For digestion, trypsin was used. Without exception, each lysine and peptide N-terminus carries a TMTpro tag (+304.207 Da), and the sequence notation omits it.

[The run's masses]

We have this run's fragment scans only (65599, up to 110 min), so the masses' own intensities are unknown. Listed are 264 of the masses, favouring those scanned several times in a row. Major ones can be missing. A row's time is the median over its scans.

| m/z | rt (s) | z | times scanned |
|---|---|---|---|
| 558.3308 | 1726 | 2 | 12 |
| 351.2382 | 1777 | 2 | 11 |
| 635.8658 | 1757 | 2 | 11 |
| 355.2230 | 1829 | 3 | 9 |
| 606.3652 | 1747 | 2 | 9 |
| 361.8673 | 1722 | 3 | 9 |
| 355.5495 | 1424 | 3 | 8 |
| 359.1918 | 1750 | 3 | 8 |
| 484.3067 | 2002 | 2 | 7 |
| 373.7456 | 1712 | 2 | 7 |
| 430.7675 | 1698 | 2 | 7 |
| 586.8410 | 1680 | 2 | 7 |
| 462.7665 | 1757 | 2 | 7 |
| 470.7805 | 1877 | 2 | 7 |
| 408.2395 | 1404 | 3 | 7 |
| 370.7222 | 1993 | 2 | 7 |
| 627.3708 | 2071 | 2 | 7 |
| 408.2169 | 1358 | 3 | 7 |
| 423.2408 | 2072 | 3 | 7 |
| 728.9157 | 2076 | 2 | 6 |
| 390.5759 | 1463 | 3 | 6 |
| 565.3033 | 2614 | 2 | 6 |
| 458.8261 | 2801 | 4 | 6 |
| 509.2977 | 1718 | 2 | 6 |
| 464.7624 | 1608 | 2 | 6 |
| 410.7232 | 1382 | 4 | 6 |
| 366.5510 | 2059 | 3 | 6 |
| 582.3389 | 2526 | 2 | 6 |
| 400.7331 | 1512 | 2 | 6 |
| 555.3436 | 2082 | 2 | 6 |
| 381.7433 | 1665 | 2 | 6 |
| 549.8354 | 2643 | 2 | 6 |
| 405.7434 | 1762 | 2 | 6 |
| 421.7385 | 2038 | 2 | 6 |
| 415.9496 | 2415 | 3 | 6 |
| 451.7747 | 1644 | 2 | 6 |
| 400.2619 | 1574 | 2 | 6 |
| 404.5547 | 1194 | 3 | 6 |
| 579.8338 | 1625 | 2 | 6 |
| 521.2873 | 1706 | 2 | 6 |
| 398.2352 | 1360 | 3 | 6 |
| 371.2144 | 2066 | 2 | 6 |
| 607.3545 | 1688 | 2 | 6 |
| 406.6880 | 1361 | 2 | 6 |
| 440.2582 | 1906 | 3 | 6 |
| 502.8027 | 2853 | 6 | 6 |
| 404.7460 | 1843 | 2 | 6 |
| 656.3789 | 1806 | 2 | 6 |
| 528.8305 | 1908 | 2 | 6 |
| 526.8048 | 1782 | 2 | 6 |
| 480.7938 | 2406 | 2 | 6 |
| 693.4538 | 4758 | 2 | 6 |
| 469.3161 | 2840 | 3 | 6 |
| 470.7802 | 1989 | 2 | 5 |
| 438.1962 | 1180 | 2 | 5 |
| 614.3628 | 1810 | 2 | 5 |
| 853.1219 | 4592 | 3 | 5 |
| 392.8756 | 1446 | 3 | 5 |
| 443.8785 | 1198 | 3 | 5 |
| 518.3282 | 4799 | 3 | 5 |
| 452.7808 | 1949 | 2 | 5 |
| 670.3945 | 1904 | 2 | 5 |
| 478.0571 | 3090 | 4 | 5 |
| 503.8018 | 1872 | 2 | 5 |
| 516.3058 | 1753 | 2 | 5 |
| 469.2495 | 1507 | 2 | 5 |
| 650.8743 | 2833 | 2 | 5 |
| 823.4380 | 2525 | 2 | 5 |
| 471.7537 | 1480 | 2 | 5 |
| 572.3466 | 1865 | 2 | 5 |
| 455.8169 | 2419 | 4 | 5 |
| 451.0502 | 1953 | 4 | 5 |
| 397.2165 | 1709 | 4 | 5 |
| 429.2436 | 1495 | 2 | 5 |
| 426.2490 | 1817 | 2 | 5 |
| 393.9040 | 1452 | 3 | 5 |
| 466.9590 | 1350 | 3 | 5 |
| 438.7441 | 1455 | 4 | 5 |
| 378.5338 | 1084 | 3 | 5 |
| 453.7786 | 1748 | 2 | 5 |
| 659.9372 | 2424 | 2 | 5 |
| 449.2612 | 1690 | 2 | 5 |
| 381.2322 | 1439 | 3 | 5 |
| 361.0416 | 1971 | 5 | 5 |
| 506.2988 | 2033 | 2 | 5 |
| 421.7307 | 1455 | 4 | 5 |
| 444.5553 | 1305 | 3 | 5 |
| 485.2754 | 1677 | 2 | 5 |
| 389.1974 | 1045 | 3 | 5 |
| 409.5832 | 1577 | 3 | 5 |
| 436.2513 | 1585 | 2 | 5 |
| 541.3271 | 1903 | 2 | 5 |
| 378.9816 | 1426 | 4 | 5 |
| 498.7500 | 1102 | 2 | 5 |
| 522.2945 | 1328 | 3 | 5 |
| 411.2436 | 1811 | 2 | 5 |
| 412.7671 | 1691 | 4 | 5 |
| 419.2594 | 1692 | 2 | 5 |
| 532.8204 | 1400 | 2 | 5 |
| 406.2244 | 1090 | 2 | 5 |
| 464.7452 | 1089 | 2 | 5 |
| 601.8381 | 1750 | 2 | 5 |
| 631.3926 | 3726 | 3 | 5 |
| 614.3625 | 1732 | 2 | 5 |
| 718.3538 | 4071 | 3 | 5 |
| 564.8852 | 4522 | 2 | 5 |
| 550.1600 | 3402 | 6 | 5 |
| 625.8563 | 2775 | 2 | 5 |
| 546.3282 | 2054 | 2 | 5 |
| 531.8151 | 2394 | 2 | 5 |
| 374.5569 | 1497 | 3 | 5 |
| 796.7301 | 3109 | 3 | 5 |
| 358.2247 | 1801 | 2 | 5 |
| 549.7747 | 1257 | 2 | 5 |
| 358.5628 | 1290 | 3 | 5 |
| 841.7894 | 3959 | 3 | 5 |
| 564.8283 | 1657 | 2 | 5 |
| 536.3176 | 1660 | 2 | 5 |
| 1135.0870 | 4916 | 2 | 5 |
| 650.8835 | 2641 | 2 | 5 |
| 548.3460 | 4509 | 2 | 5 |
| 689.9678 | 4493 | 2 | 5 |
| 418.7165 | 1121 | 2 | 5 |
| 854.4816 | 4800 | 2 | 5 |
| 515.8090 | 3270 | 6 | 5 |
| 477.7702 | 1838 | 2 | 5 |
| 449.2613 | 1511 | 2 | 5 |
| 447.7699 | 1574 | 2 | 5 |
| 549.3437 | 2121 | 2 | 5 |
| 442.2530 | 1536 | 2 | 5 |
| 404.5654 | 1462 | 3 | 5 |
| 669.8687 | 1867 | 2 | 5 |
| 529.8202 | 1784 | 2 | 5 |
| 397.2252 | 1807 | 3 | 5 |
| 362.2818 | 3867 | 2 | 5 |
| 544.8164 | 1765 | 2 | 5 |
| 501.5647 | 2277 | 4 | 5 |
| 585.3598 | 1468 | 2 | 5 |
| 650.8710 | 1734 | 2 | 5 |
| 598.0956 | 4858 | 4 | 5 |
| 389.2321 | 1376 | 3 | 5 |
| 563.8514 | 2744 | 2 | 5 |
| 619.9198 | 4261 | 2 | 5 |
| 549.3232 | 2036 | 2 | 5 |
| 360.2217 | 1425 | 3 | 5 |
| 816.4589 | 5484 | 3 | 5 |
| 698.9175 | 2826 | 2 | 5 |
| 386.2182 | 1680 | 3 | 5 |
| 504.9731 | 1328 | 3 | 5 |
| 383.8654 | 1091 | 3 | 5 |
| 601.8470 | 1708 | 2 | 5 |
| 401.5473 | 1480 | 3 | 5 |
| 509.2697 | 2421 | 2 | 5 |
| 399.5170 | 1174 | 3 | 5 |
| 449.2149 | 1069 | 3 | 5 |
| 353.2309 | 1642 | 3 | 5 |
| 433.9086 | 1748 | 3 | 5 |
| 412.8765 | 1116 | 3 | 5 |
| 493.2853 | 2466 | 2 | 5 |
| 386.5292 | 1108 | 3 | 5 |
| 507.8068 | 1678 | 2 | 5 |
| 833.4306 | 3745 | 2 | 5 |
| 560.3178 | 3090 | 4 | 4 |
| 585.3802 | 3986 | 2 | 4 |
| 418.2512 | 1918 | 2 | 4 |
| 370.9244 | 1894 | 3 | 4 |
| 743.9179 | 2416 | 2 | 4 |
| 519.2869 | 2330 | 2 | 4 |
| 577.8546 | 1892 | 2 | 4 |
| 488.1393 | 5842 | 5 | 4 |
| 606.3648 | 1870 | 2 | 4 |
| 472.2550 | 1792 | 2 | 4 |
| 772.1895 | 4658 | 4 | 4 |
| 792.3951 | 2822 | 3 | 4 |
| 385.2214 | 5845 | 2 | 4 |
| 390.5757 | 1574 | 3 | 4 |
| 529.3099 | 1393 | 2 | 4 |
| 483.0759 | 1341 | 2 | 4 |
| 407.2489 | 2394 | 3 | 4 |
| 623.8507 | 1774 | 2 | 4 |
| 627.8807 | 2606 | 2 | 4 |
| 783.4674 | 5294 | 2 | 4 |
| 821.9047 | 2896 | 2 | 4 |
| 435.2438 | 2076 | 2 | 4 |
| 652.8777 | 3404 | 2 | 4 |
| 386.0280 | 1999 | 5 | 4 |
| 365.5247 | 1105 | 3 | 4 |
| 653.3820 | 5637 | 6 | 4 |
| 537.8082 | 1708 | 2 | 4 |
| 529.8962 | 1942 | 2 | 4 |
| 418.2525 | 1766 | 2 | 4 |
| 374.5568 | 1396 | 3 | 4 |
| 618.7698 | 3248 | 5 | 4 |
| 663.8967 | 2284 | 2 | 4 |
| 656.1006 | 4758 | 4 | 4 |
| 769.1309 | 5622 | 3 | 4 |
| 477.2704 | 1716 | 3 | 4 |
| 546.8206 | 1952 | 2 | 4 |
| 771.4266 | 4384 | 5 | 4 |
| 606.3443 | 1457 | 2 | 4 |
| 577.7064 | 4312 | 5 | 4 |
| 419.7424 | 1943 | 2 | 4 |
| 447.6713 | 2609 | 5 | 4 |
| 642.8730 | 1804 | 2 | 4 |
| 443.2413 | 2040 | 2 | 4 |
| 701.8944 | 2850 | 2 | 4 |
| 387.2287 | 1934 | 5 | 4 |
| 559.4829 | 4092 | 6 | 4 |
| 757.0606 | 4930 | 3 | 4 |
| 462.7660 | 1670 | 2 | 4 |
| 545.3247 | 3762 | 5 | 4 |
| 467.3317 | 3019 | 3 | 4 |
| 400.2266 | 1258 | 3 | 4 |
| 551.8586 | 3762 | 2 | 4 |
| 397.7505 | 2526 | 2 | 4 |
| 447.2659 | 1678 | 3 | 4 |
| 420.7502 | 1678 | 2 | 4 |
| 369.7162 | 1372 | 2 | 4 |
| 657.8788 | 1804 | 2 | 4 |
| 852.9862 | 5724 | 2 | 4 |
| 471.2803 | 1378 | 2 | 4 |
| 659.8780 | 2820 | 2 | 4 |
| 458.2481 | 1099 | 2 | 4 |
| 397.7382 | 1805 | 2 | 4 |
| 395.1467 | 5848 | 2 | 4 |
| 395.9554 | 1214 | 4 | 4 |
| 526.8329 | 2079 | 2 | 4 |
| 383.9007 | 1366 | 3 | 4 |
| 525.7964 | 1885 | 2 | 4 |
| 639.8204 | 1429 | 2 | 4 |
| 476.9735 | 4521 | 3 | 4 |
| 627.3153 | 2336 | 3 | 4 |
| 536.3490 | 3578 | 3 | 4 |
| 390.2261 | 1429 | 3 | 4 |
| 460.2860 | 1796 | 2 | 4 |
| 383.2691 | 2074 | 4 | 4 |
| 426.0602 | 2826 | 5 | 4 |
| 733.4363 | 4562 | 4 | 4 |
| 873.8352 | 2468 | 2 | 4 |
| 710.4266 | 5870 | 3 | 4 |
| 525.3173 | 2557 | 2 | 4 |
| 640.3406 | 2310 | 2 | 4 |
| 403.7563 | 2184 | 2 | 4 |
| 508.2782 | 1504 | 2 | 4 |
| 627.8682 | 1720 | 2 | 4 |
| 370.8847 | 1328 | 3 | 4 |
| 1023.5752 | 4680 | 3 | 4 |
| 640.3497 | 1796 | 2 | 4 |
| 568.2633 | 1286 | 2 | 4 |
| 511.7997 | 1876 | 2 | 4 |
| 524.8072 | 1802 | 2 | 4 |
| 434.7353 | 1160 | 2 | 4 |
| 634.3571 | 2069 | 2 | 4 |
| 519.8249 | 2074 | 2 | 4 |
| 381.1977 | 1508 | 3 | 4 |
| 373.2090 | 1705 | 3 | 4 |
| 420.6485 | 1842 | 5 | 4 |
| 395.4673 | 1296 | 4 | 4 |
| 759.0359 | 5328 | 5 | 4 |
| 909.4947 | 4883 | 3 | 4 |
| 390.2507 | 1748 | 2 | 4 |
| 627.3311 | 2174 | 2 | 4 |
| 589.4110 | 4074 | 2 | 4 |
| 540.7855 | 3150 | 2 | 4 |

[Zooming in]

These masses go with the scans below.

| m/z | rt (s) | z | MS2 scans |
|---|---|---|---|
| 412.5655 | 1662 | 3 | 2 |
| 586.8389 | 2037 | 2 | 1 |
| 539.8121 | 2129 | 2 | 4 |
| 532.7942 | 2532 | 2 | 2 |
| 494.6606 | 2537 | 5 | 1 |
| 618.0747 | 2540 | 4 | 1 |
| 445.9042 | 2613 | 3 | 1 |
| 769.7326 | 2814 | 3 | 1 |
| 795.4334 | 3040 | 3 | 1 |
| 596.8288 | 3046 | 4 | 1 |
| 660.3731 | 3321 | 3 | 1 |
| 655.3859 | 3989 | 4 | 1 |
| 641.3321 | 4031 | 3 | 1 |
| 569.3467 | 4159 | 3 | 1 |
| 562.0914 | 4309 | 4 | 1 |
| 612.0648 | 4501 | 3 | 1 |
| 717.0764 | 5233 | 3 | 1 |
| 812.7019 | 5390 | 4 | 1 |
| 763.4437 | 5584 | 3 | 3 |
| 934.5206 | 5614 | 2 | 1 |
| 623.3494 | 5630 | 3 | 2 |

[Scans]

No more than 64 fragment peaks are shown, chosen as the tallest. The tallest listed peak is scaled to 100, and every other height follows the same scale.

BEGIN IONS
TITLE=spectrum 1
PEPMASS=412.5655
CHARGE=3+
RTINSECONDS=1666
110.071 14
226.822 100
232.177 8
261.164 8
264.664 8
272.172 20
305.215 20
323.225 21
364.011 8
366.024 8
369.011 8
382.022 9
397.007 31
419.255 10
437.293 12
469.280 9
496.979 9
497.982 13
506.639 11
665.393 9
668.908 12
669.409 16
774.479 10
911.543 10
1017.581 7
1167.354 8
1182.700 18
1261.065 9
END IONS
Ions assigned: none made
Suggested sequence: unknown

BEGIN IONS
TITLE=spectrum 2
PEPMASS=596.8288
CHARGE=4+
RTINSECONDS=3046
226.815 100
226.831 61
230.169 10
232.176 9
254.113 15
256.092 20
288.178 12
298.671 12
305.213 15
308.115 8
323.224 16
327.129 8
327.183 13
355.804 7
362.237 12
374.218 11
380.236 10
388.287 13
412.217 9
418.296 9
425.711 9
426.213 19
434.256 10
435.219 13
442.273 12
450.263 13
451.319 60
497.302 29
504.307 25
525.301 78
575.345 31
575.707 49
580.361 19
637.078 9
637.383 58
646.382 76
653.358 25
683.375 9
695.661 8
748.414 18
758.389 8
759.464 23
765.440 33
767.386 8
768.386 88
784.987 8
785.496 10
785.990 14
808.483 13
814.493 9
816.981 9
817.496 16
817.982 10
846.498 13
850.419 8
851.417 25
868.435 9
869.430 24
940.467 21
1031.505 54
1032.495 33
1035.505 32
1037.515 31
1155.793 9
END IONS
Ions assigned: 305.213 -> whole tag, 374.218 -> y4-H2O²⁺, 451.319 -> y1, 504.307 -> b2, 575.345 -> b3, 580.361 -> y2, 637.383 -> y3, 646.382 -> b4, 748.414 -> y4-NH3, 759.464 -> b5, 765.440 -> y4, 846.498 -> b6
Suggested sequence: QAAALSAQSSETAVQGEK (prob. 99%)

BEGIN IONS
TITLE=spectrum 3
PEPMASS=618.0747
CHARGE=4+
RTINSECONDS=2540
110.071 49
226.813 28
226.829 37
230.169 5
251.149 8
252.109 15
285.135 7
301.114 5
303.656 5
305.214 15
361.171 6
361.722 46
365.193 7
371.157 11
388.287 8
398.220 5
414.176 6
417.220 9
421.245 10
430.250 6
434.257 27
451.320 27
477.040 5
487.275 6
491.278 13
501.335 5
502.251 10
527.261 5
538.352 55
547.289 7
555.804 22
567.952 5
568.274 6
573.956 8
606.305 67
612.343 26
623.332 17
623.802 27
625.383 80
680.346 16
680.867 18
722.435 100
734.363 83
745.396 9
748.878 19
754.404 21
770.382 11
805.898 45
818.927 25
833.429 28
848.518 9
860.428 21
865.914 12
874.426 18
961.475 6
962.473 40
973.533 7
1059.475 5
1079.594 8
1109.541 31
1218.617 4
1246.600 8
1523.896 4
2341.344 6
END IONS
Ions assigned: 110.071 -> H immonium, 251.149 -> internal-HL, 252.109 -> internal-HN, 285.135 -> internal-FH, 301.114 -> internal-GDQ, 305.214 -> whole tag, 361.722 -> y4²⁺, 365.193 -> internal-LHN, 398.220 -> internal-FHL, 414.176 -> internal-EFH, 421.245 -> y5-H2O²⁺, 430.250 -> y5²⁺, 434.257 -> b1, 451.320 -> y1, 487.275 -> y6²⁺, 491.278 -> b2, 502.251 -> internal-HLHN, 527.261 -> internal-EFHL, 538.352 -> y2, 547.289 -> y7-NH3²⁺, 555.804 -> y7²⁺, 606.305 -> b3, 612.343 -> y8²⁺, 623.802 -> b8²⁺, 625.383 -> y3, 680.346 -> b9²⁺, 680.867 -> y9²⁺, 722.435 -> y4, 734.363 -> b4, 745.396 -> y10-H2O²⁺, 748.878 -> b10²⁺, 754.404 -> y10²⁺, 805.898 -> b11²⁺, 818.927 -> y11²⁺, 833.429 -> b5, 865.914 -> b12-NH3²⁺, 874.426 -> b12²⁺, 962.473 -> b6, 973.533 -> y6, 1109.541 -> b7, 1246.600 -> b8
Suggested sequence: EGDQVEFHLHNHPSSK (prob. 99%)

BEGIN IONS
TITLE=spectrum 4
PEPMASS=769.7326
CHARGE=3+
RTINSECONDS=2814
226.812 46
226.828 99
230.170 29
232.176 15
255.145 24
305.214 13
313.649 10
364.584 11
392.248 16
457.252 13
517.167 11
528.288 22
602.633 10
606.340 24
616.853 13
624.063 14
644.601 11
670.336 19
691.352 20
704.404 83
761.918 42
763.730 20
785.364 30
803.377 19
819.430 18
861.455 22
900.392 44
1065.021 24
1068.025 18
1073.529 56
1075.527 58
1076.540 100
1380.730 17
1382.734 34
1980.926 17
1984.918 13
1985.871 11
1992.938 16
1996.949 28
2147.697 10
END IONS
Ions assigned: 255.145 -> y2-NH3, 305.214 -> whole tag, 392.248 -> b1, 457.252 -> y4, 528.288 -> y5, 670.336 -> b3, 691.352 -> y6, 704.404 -> y10²⁺, 761.918 -> y11²⁺, 763.730 -> parent-H2O³⁺, 785.364 -> b4, 819.430 -> y12²⁺, 861.455 -> y8, 900.392 -> b5
Suggested sequence: SYDDN[+0.9840]NKGIYAGQPR (prob. 99%)

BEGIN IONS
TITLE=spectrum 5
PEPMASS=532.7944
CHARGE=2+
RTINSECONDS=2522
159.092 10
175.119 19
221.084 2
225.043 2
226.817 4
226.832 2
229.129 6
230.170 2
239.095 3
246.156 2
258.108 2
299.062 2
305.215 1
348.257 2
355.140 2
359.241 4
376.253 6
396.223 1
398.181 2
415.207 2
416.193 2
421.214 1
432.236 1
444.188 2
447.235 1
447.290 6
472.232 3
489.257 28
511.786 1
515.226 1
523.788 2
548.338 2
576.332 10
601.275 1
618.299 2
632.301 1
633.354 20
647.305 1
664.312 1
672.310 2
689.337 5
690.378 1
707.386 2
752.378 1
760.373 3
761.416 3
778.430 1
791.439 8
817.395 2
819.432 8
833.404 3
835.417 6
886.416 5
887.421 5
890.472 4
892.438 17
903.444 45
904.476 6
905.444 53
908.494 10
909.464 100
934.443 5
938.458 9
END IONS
Ions assigned: 159.092 -> W immonium, 175.119 -> y1, 229.129 -> y2-NH3, 246.156 -> y2, 258.108 -> internal-AEG, 305.215 -> whole tag, 348.257 -> a1, 376.253 -> b1, 415.207 -> y3-NH3, 432.236 -> y3, 444.188 -> internal-AEGW, 447.290 -> b2, 472.232 -> y4-NH3, 489.257 -> y4, 523.788 -> parent-H2O²⁺, 548.338 -> a3, 576.332 -> b3, 601.275 -> y5-NH3, 618.299 -> y5, 633.354 -> b4, 672.310 -> y6-NH3, 689.337 -> y6, 791.439 -> a5, 819.432 -> b5, 890.472 -> b6
Suggested sequence: AAEGWAR (prob. 99%)

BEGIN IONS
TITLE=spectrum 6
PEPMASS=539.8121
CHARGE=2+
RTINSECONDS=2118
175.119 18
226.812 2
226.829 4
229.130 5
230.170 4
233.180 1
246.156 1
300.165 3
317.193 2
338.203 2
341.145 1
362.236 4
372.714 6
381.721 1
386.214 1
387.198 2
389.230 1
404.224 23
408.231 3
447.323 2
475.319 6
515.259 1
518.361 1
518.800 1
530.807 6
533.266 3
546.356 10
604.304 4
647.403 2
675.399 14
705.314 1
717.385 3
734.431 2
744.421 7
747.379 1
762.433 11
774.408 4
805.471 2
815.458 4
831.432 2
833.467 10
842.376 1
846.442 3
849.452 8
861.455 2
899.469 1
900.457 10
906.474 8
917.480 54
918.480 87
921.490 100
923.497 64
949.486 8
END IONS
Ions assigned: 175.119 -> y1, 229.130 -> y2-NH3, 246.156 -> y2, 300.165 -> y3-NH3, 317.193 -> y3, 362.236 -> b1, 386.214 -> y4-H2O, 387.198 -> y4-NH3, 404.224 -> y4, 447.323 -> a2, 475.319 -> b2, 515.259 -> y5-H2O, 518.361 -> a3, 530.807 -> parent-H2O²⁺, 533.266 -> y5, 546.356 -> b3, 604.304 -> y6, 647.403 -> a4, 675.399 -> b4, 717.385 -> y7, 734.431 -> a5, 744.421 -> b5-H2O, 762.433 -> b5, 805.471 -> a6, 815.458 -> b6-H2O, 833.467 -> b6
Suggested sequence: GLAESAAR (prob. 99%)

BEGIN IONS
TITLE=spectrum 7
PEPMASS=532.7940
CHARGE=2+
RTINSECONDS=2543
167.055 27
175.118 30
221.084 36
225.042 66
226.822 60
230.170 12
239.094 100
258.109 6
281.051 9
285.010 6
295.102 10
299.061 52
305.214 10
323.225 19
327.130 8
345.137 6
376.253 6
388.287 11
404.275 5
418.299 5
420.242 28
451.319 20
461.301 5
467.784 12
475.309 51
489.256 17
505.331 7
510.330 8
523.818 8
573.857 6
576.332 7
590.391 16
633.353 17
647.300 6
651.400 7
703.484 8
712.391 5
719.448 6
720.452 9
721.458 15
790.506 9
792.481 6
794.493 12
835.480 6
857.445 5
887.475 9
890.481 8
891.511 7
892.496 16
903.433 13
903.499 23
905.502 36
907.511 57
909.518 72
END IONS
Same precursor as scan 5 and at about the same time. Recurring here: that scan's b1, b3, b4, b6, y1 and y4.
Ions assigned: 175.118 -> y1, 305.214 -> whole tag, 376.253 -> b1, 489.256 -> y4, 576.332 -> b3, 633.353 -> b4, 890.481 -> b6
Suggested sequence: AAEGWAR (prob. 85%) or none of these (prob. 15%)

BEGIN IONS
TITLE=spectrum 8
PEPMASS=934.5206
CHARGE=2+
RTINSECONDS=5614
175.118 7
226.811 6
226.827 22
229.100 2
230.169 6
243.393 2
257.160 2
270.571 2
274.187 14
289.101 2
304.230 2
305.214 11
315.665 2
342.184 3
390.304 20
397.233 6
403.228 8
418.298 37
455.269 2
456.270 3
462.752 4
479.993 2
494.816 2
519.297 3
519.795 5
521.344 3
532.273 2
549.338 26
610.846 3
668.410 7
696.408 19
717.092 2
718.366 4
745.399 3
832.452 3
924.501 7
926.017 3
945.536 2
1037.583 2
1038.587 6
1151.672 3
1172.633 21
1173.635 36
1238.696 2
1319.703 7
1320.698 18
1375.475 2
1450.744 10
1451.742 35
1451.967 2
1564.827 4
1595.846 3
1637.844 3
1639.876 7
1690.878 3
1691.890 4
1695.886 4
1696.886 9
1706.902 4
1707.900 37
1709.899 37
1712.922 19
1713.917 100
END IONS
Ions assigned: 175.118 -> y1, 257.160 -> y2-NH3, 274.187 -> y2, 305.214 -> whole tag, 342.184 -> internal-PMI, 390.304 -> a1, 403.228 -> y3, 418.298 -> b1, 455.269 -> internal-PMII, 521.344 -> a2, 532.273 -> y4, 549.338 -> b2, 668.410 -> a3, 696.408 -> b3, 718.366 -> y6, 924.501 -> b5, 1037.583 -> b6, 1172.633 -> y10, 1319.703 -> y11, 1450.744 -> y12
Suggested sequence: IMFPMIISVEEVR (prob. 99%)

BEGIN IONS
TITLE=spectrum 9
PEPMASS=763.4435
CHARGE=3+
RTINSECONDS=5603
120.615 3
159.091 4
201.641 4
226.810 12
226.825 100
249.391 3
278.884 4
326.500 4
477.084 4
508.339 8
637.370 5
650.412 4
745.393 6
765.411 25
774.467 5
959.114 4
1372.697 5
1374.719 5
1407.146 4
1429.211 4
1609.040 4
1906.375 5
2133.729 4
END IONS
Ions assigned: none made
Suggested sequence: unassigned

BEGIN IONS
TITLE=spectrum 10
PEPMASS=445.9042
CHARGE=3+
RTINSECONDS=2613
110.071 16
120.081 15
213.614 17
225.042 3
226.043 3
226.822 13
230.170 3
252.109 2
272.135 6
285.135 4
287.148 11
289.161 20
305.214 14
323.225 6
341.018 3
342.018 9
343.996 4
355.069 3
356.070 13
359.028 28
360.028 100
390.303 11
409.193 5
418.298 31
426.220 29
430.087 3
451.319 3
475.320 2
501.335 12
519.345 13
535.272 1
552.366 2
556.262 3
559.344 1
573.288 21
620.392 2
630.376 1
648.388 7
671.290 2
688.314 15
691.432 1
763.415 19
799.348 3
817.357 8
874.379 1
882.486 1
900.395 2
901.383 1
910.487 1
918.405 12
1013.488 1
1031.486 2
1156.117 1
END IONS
Ions assigned: 110.071 -> H immonium, 120.081 -> F immonium, 213.614 -> y3²⁺, 252.109 -> internal-HN, 272.135 -> y2-NH3, 285.135 -> internal-FH, 287.148 -> y4²⁺, 289.161 -> y2, 305.214 -> whole tag, 390.303 -> a1, 409.193 -> y3-NH3, 418.298 -> b1, 426.220 -> y3, 501.335 -> b2-H2O, 519.345 -> b2, 556.262 -> y4-NH3, 573.288 -> y4, 620.392 -> a3, 630.376 -> b3-H2O, 648.388 -> b3, 671.290 -> y5-NH3, 688.314 -> y5, 763.415 -> b4, 799.348 -> y6-H2O, 817.357 -> y6, 882.486 -> a5, 900.395 -> y7-H2O, 901.383 -> y7-NH3, 910.487 -> b5, 918.405 -> y7
Suggested sequence: LTEDFHNR (prob. 99%)

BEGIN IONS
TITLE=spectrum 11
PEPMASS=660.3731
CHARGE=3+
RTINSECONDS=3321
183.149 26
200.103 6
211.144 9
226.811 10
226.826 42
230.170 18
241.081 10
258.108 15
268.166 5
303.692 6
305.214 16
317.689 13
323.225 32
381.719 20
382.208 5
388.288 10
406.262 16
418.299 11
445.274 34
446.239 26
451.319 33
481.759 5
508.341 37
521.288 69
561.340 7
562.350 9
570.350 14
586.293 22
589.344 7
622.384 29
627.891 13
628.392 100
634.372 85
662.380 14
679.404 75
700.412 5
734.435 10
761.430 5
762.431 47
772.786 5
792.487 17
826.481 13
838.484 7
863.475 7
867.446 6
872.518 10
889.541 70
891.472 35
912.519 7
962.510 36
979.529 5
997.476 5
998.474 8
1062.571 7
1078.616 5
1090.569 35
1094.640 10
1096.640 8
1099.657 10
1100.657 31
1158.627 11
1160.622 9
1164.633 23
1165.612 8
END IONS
Ions assigned: 183.149 -> internal-PL-CO, 200.103 -> internal-AQ, 211.144 -> internal-PL, 258.108 -> internal-QE, 268.166 -> internal-PLG, 305.214 -> whole tag, 382.208 -> internal-PLGN, 406.262 -> b1, 445.274 -> y6²⁺, 451.319 -> y1, 508.341 -> y2, 521.288 -> b2, 622.384 -> y3, 634.372 -> b3, 662.380 -> y4-NH3, 679.404 -> y4, 734.435 -> a4, 762.431 -> b4, 792.487 -> y5, 863.475 -> a5, 872.518 -> y6-NH3, 889.541 -> y6, 891.472 -> b5, 962.510 -> b6, 1062.571 -> a7, 1090.569 -> b7
Suggested sequence: TN[+0.9840]LQEAQPLGNGK (prob. 99%)

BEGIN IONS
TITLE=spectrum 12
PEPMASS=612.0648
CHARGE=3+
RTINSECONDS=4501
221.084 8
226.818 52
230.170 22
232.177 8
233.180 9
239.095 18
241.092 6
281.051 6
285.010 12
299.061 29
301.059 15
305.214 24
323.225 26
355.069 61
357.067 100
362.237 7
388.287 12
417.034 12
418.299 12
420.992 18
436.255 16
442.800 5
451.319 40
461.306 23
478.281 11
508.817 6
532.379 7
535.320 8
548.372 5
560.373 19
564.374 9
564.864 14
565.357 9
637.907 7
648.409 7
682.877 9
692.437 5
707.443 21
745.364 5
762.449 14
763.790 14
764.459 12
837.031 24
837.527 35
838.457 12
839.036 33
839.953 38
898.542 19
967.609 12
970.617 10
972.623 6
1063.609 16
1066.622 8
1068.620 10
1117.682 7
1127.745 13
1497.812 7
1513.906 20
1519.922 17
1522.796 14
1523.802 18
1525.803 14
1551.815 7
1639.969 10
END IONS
Ions assigned: 305.214 -> whole tag, 362.237 -> b1, 451.319 -> y1, 461.306 -> b2, 532.379 -> a3, 560.373 -> b3, 564.374 -> y4²⁺, 637.907 -> y5²⁺, 692.437 -> b7²⁺, 707.443 -> b4, 1127.745 -> y4
Suggested sequence: GVVFPFKK (prob. 70%) or none of these (prob. 30%)

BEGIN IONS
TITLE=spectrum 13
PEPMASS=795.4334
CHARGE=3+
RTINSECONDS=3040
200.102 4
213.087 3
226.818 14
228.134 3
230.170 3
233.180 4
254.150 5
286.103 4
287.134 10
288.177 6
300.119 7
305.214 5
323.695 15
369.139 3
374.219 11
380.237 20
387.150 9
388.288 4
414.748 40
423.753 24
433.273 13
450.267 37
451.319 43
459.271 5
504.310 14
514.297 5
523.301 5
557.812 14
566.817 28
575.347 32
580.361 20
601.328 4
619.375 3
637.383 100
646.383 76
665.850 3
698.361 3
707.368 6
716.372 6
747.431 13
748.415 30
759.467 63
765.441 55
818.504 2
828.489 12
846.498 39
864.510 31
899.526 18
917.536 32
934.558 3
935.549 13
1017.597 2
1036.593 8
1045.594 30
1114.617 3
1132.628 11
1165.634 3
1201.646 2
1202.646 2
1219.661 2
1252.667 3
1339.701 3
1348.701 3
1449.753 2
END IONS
The same neutral mass as scan 2, in a different charge state and at about the same time. The peaks in common include that scan's b3, b4, b5, b6, y1, y2, y3 and y4.
Ions assigned: 200.102 -> internal-AQ, 228.134 -> internal-VQ, 287.134 -> internal-SAQ, 305.214 -> whole tag, 374.219 -> y4-H2O²⁺, 423.753 -> y5-H2O²⁺, 433.273 -> b1, 451.319 -> y1, 459.271 -> y6-H2O²⁺, 504.310 -> b2, 575.347 -> b3, 580.361 -> y2, 619.375 -> y3-H2O, 637.383 -> y3, 646.383 -> b4, 747.431 -> y4-H2O, 748.415 -> y4-NH3, 759.467 -> b5, 765.441 -> y4, 818.504 -> a6, 828.489 -> b6-H2O, 846.498 -> b6, 864.510 -> y5, 899.526 -> b7-H2O, 917.536 -> b7, 935.549 -> y6, 1017.597 -> a8, 1036.593 -> y7, 1045.594 -> b8, 1114.617 -> b9-H2O, 1132.628 -> b9, 1165.634 -> y8, 1201.646 -> b10-H2O, 1202.646 -> b10-H2O iso1, 1219.661 -> b10, 1252.667 -> y9, 1339.701 -> y10, 1348.701 -> b11, 1449.753 -> b12
Suggested sequence: QAAALSAQSSETAVQGEK (prob. 99%)

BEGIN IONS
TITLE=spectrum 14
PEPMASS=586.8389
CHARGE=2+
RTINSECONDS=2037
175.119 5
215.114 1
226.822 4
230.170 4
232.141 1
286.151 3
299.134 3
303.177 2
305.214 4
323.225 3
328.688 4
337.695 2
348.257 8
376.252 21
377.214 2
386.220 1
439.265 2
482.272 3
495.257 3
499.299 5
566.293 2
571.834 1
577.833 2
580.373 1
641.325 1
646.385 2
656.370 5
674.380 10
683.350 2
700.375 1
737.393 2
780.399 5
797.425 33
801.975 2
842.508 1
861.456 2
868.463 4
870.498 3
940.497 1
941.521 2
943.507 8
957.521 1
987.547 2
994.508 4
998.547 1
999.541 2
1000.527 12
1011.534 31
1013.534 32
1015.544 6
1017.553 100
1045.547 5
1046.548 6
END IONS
Ions assigned: 175.119 -> y1, 215.114 -> y2-NH3, 232.141 -> y2, 286.151 -> y3-NH3, 299.134 -> internal-PNS, 303.177 -> y3, 305.214 -> whole tag, 348.257 -> a1, 376.252 -> b1, 482.272 -> y5-NH3, 495.257 -> internal-PNSPV, 499.299 -> y5, 566.293 -> internal-PNSPVA, 577.833 -> parent-H2O²⁺, 646.385 -> a4, 656.370 -> b4-H2O, 674.380 -> b4, 683.350 -> y7-NH3, 700.375 -> y7, 780.399 -> y8-NH3, 797.425 -> y8, 842.508 -> a6, 870.498 -> b6
Suggested sequence: APNSPVAGR (prob. 99%)

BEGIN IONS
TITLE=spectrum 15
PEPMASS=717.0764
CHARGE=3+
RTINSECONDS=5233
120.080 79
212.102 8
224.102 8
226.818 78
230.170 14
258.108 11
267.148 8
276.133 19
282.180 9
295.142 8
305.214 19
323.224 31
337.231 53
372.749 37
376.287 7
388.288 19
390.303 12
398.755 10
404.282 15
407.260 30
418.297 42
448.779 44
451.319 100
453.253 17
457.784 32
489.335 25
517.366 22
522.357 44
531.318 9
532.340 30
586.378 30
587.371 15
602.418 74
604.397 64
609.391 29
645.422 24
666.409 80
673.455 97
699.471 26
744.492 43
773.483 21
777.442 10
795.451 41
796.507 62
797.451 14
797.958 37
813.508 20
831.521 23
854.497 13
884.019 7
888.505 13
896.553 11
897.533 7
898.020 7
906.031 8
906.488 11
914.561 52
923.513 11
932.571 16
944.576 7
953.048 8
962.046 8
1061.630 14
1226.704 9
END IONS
Ions assigned: 120.080 -> F immonium, 258.108 -> internal-QE, 267.148 -> internal-FF-CO, 276.133 -> internal-FQ, 295.142 -> internal-FF, 305.214 -> whole tag, 390.303 -> a1, 418.297 -> b1, 451.319 -> y1, 453.253 -> y6-H2O²⁺, 489.335 -> b2, 522.357 -> y2, 602.418 -> b3, 609.391 -> y3, 666.409 -> y4, 673.455 -> b4, 744.492 -> b5, 777.442 -> y5-H2O, 795.451 -> y5, 813.508 -> b6-H2O, 831.521 -> b6, 906.488 -> y6-NH3, 914.561 -> b7-H2O, 923.513 -> y6, 932.571 -> b7, 1061.630 -> b8-H2O, 1226.704 -> b9
Suggested sequence: IALAASTFFQEGSAK (prob. 99%)

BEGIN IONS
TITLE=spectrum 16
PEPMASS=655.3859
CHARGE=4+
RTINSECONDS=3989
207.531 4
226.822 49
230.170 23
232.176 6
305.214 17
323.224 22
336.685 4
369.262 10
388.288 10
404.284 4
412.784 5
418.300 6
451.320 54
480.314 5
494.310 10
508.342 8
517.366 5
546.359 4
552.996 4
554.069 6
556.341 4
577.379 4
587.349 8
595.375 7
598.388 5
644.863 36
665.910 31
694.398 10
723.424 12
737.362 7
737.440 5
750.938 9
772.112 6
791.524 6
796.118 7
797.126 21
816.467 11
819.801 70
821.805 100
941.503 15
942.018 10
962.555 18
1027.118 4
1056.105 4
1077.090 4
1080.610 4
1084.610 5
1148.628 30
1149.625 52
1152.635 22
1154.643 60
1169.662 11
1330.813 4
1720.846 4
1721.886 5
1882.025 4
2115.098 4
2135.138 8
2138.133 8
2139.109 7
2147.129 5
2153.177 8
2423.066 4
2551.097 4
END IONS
Ions assigned: 305.214 -> whole tag, 369.262 -> b1²⁺, 451.320 -> y1, 494.310 -> b3²⁺, 508.342 -> y2, 552.996 -> b8³⁺, 587.349 -> b4²⁺, 595.375 -> y3, 644.863 -> b5²⁺, 665.910 -> y10²⁺, 694.398 -> b6²⁺, 723.424 -> y11²⁺, 750.938 -> b7²⁺, 816.467 -> y12²⁺, 941.503 -> y14²⁺, 962.555 -> y7, 1056.105 -> b13²⁺, 1084.610 -> b14²⁺, 1330.813 -> y10, 1882.025 -> y14
Suggested sequence: KSYWDVLRPQAASGK (prob. 99%)

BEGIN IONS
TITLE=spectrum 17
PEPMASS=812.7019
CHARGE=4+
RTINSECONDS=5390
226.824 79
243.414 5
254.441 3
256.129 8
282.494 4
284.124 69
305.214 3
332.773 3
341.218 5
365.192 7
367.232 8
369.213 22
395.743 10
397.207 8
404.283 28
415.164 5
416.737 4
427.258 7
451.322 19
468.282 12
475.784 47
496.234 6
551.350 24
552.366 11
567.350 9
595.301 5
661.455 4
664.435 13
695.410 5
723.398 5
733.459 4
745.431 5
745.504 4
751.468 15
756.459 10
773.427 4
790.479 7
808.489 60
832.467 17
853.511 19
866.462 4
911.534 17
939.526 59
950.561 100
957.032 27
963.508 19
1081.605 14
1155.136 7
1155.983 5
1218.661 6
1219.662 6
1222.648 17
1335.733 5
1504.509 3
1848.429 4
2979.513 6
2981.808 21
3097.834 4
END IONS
Ions assigned: 256.129 -> internal-PGT, 284.124 -> internal-PAD, 305.214 -> whole tag, 341.218 -> y3-H2O²⁺, 365.192 -> internal-VQH, 369.213 -> internal-IPGT, 397.207 -> internal-PADI, 404.283 -> b1, 415.164 -> internal-MPAD, 427.258 -> y5²⁺, 451.322 -> y1, 468.282 -> internal-PGTLV, 475.784 -> y6²⁺, 496.234 -> internal-VQHM, 551.350 -> b2, 552.366 -> y2, 567.350 -> internal-PGTLVV, 664.435 -> b3, 723.398 -> y10²⁺, 733.459 -> b4-H2O, 751.468 -> b4, 756.459 -> y4, 790.479 -> b5-H2O, 808.489 -> b5, 853.511 -> y5, 911.534 -> a6, 939.526 -> b6, 950.561 -> y6, 957.032 -> y15²⁺, 1081.605 -> y7, 1155.136 -> y19²⁺, 1218.661 -> y8, 1219.662 -> y8 iso1, 1222.648 -> b9, 1335.733 -> b10
Suggested sequence: VFLSGMPADIPGTLVVQHMPPGFTK (prob. 99%)

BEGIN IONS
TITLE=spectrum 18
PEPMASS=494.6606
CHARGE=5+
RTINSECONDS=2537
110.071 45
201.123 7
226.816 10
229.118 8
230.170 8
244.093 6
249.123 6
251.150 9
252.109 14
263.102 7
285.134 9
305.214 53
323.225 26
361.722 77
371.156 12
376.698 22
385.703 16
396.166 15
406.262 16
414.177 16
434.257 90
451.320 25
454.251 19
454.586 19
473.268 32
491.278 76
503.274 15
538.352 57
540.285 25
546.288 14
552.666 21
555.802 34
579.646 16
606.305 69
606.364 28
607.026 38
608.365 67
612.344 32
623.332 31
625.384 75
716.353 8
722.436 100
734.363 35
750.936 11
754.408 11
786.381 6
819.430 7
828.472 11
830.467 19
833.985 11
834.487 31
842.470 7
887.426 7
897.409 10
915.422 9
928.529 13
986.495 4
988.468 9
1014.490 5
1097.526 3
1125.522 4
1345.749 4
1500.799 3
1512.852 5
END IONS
Same neutral mass as scan 3, in a different charge state and at about the same time. The peaks in common include that scan's y1, y2, y3, y4, y4²⁺, y7²⁺, y8²⁺ and y10²⁺.
Ions assigned: 110.071 -> H immonium, 201.123 -> internal-VE-CO, 229.118 -> internal-VE, 244.093 -> internal-DQ, 251.150 -> internal-HL, 252.109 -> internal-HN, 285.134 -> internal-FH, 305.214 -> whole tag, 361.722 -> y4²⁺, 396.166 -> internal-EFH-H2O, 406.262 -> a1, 414.177 -> internal-EFH, 434.257 -> b1, 451.320 -> y1, 454.251 -> y9³⁺, 454.586 -> y9³⁺ iso1, 473.268 -> b2-H2O, 491.278 -> b2, 503.274 -> y10³⁺, 538.352 -> y2, 546.288 -> y11³⁺, 555.802 -> y7²⁺, 606.305 -> b3, 612.344 -> y8²⁺, 625.384 -> y3, 716.353 -> b4-H2O, 722.436 -> y4, 734.363 -> b4, 754.408 -> y10²⁺, 842.470 -> y5-NH3
Suggested sequence: EGDQVEFHLHNHPSSK (prob. 99%)

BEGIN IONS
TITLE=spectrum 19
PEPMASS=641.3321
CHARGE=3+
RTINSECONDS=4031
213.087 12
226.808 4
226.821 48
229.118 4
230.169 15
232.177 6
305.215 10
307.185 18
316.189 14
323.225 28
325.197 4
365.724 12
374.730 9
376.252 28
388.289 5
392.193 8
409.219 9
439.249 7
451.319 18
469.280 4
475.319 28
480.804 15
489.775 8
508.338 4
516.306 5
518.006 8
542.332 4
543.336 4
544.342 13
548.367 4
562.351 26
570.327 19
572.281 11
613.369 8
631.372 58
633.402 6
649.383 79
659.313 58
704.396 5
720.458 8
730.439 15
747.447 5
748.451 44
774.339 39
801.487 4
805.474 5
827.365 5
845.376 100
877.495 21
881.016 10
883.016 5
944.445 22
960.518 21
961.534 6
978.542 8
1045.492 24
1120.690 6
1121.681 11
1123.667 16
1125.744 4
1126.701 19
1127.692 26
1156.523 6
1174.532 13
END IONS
Ions assigned: 229.118 -> internal-VE, 305.215 -> whole tag, 376.252 -> b1, 392.193 -> y3-NH3, 409.219 -> y3, 475.319 -> b2, 544.342 -> b3-H2O, 562.351 -> b3, 572.281 -> y4, 631.372 -> b4-H2O, 649.383 -> b4, 659.313 -> y5, 720.458 -> a5, 730.439 -> b5-H2O, 748.451 -> b5, 774.339 -> y6, 827.365 -> y7-H2O, 845.376 -> y7, 877.495 -> b6, 944.445 -> y8, 978.542 -> b7, 1045.492 -> y9, 1156.523 -> y10-H2O, 1174.532 -> y10
Suggested sequence: AVSSVETVADSYYAR (prob. 99%)

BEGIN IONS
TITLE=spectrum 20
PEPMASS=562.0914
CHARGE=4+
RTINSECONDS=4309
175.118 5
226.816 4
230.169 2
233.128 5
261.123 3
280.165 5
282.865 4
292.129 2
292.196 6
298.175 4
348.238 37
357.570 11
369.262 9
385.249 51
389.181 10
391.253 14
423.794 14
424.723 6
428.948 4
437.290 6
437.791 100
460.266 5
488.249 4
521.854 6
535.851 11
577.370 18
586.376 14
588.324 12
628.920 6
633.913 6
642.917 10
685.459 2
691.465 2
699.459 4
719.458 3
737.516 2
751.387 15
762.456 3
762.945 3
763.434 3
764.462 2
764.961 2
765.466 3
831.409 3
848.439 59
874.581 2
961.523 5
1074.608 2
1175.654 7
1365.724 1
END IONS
Ions assigned: 175.118 -> y1, 233.128 -> internal-PY-CO, 261.123 -> internal-PY, 280.165 -> internal-PVT-H2O, 292.129 -> internal-YQ, 292.196 -> b2³⁺, 298.175 -> internal-PVT, 357.570 -> b4³⁺, 369.262 -> b1²⁺, 389.181 -> internal-PYQ, 391.253 -> b5³⁺, 424.723 -> y6²⁺, 428.948 -> b6³⁺, 437.791 -> b2²⁺, 460.266 -> y3, 488.249 -> internal-PYQV, 535.851 -> b4²⁺, 577.370 -> b5-H2O²⁺, 586.376 -> b5²⁺, 588.324 -> y4, 633.913 -> b6-H2O²⁺, 642.917 -> b6²⁺, 699.459 -> b7²⁺, 737.516 -> b1, 751.387 -> y5, 831.409 -> y6-NH3, 848.439 -> y6, 874.581 -> b2, 961.523 -> y7, 1074.608 -> y8, 1175.654 -> y9
Suggested sequence: KHPVTLLPYQVWR (prob. 99%)

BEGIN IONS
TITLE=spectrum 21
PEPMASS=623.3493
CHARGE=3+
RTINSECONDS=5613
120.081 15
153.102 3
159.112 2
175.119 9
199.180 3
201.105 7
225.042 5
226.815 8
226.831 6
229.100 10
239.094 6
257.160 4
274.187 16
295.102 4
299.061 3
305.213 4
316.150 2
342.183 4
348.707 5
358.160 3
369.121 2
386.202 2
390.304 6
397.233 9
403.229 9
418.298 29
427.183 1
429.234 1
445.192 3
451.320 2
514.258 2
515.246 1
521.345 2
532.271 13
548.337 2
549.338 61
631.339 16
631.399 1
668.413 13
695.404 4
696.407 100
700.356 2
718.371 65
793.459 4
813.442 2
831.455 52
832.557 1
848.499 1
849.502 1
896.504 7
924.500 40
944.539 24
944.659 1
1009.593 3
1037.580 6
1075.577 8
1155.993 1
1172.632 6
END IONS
The same neutral mass as scan 8, in a different charge state and at about the same time. Shared peaks include that scan's b5, b6, y1, y2, y3, y4, y6 and y10.
Ions assigned: 120.081 -> F immonium, 175.119 -> y1, 201.105 -> internal-PM-CO, 229.100 -> internal-PM, 257.160 -> y2-NH3, 274.187 -> y2, 305.213 -> whole tag, 316.150 -> internal-SVE, 342.183 -> internal-PMI, 358.160 -> internal-VEE, 386.202 -> y3-NH3, 390.304 -> a1, 403.229 -> y3, 418.298 -> b1, 429.234 -> internal-ISVE, 445.192 -> internal-SVEE, 514.258 -> y4-H2O, 515.246 -> y4-NH3, 521.345 -> a2, 532.271 -> y4, 549.338 -> b2, 631.339 -> y5, 668.413 -> a3, 696.407 -> b3, 700.356 -> y6-H2O, 718.371 -> y6, 793.459 -> b4, 813.442 -> y7-H2O, 831.455 -> y7, 896.504 -> a5, 924.500 -> b5, 944.539 -> y8, 1009.593 -> a6, 1037.580 -> b6, 1075.577 -> y9, 1172.632 -> y10
Suggested sequence: IMFPMIISVEEVR (prob. 99%)

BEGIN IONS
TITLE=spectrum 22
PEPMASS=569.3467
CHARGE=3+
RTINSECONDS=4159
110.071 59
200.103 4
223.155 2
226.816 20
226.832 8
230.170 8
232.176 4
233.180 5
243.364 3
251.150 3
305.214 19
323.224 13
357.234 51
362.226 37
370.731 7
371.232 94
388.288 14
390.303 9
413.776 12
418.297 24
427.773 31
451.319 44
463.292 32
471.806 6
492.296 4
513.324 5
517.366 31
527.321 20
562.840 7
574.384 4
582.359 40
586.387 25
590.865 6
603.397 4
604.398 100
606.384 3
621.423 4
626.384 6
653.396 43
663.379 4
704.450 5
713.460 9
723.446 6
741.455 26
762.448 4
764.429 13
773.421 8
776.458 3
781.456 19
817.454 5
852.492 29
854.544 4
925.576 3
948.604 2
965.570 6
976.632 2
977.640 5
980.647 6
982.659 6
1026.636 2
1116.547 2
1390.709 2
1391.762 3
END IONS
Ions assigned: 110.071 -> H immonium, 200.103 -> internal-AQ, 223.155 -> internal-HL-CO, 251.150 -> internal-HL, 305.214 -> whole tag, 362.226 -> b4-H2O²⁺, 371.232 -> b4²⁺, 390.303 -> a1, 418.297 -> b1, 427.773 -> b5²⁺, 451.319 -> y1, 463.292 -> b6²⁺, 517.366 -> b2, 527.321 -> b7²⁺, 562.840 -> b8²⁺, 582.359 -> y2, 586.387 -> b3-H2O, 604.398 -> b3, 653.396 -> y3, 713.460 -> a4, 723.446 -> b4-H2O, 741.455 -> b4, 764.429 -> y4-NH3, 781.456 -> y4, 852.492 -> y5, 854.544 -> b5, 925.576 -> b6, 965.570 -> y6
Suggested sequence: LVSHLAQAMK (prob. 99%)

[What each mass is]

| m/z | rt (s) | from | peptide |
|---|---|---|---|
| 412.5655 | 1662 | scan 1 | unassigned |
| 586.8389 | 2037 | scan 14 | APNSPVAGR |
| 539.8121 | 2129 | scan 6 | GLAESAAR |
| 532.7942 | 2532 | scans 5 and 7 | AAEGWAR |
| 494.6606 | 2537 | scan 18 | EGDQVEFHLHNHPSSK |
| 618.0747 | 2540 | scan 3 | EGDQVEFHLHNHPSSK |
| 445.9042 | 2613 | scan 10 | LTEDFHNR |
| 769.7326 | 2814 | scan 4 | SYDDN[+0.9840]NKGIYAGQPR |
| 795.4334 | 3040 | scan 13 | QAAALSAQSSETAVQGEK |
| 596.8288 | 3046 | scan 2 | QAAALSAQSSETAVQGEK |
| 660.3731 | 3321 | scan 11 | TN[+0.9840]LQEAQPLGNGK |
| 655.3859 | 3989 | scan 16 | KSYWDVLRPQAASGK |
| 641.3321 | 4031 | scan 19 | AVSSVETVADSYYAR |
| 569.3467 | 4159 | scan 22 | LVSHLAQAMK |
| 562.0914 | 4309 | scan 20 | KHPVTLLPYQVWR |
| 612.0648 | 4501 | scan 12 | GVVFPFKK (uncertain) |
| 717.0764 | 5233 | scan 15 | IALAASTFFQEGSAK |
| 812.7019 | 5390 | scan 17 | VFLSGMPADIPGTLVVQHMPPGFTK |
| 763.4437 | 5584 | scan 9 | unassigned |
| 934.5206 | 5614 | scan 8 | IMFPMIISVEEVR |
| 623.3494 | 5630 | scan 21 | IMFPMIISVEEVR |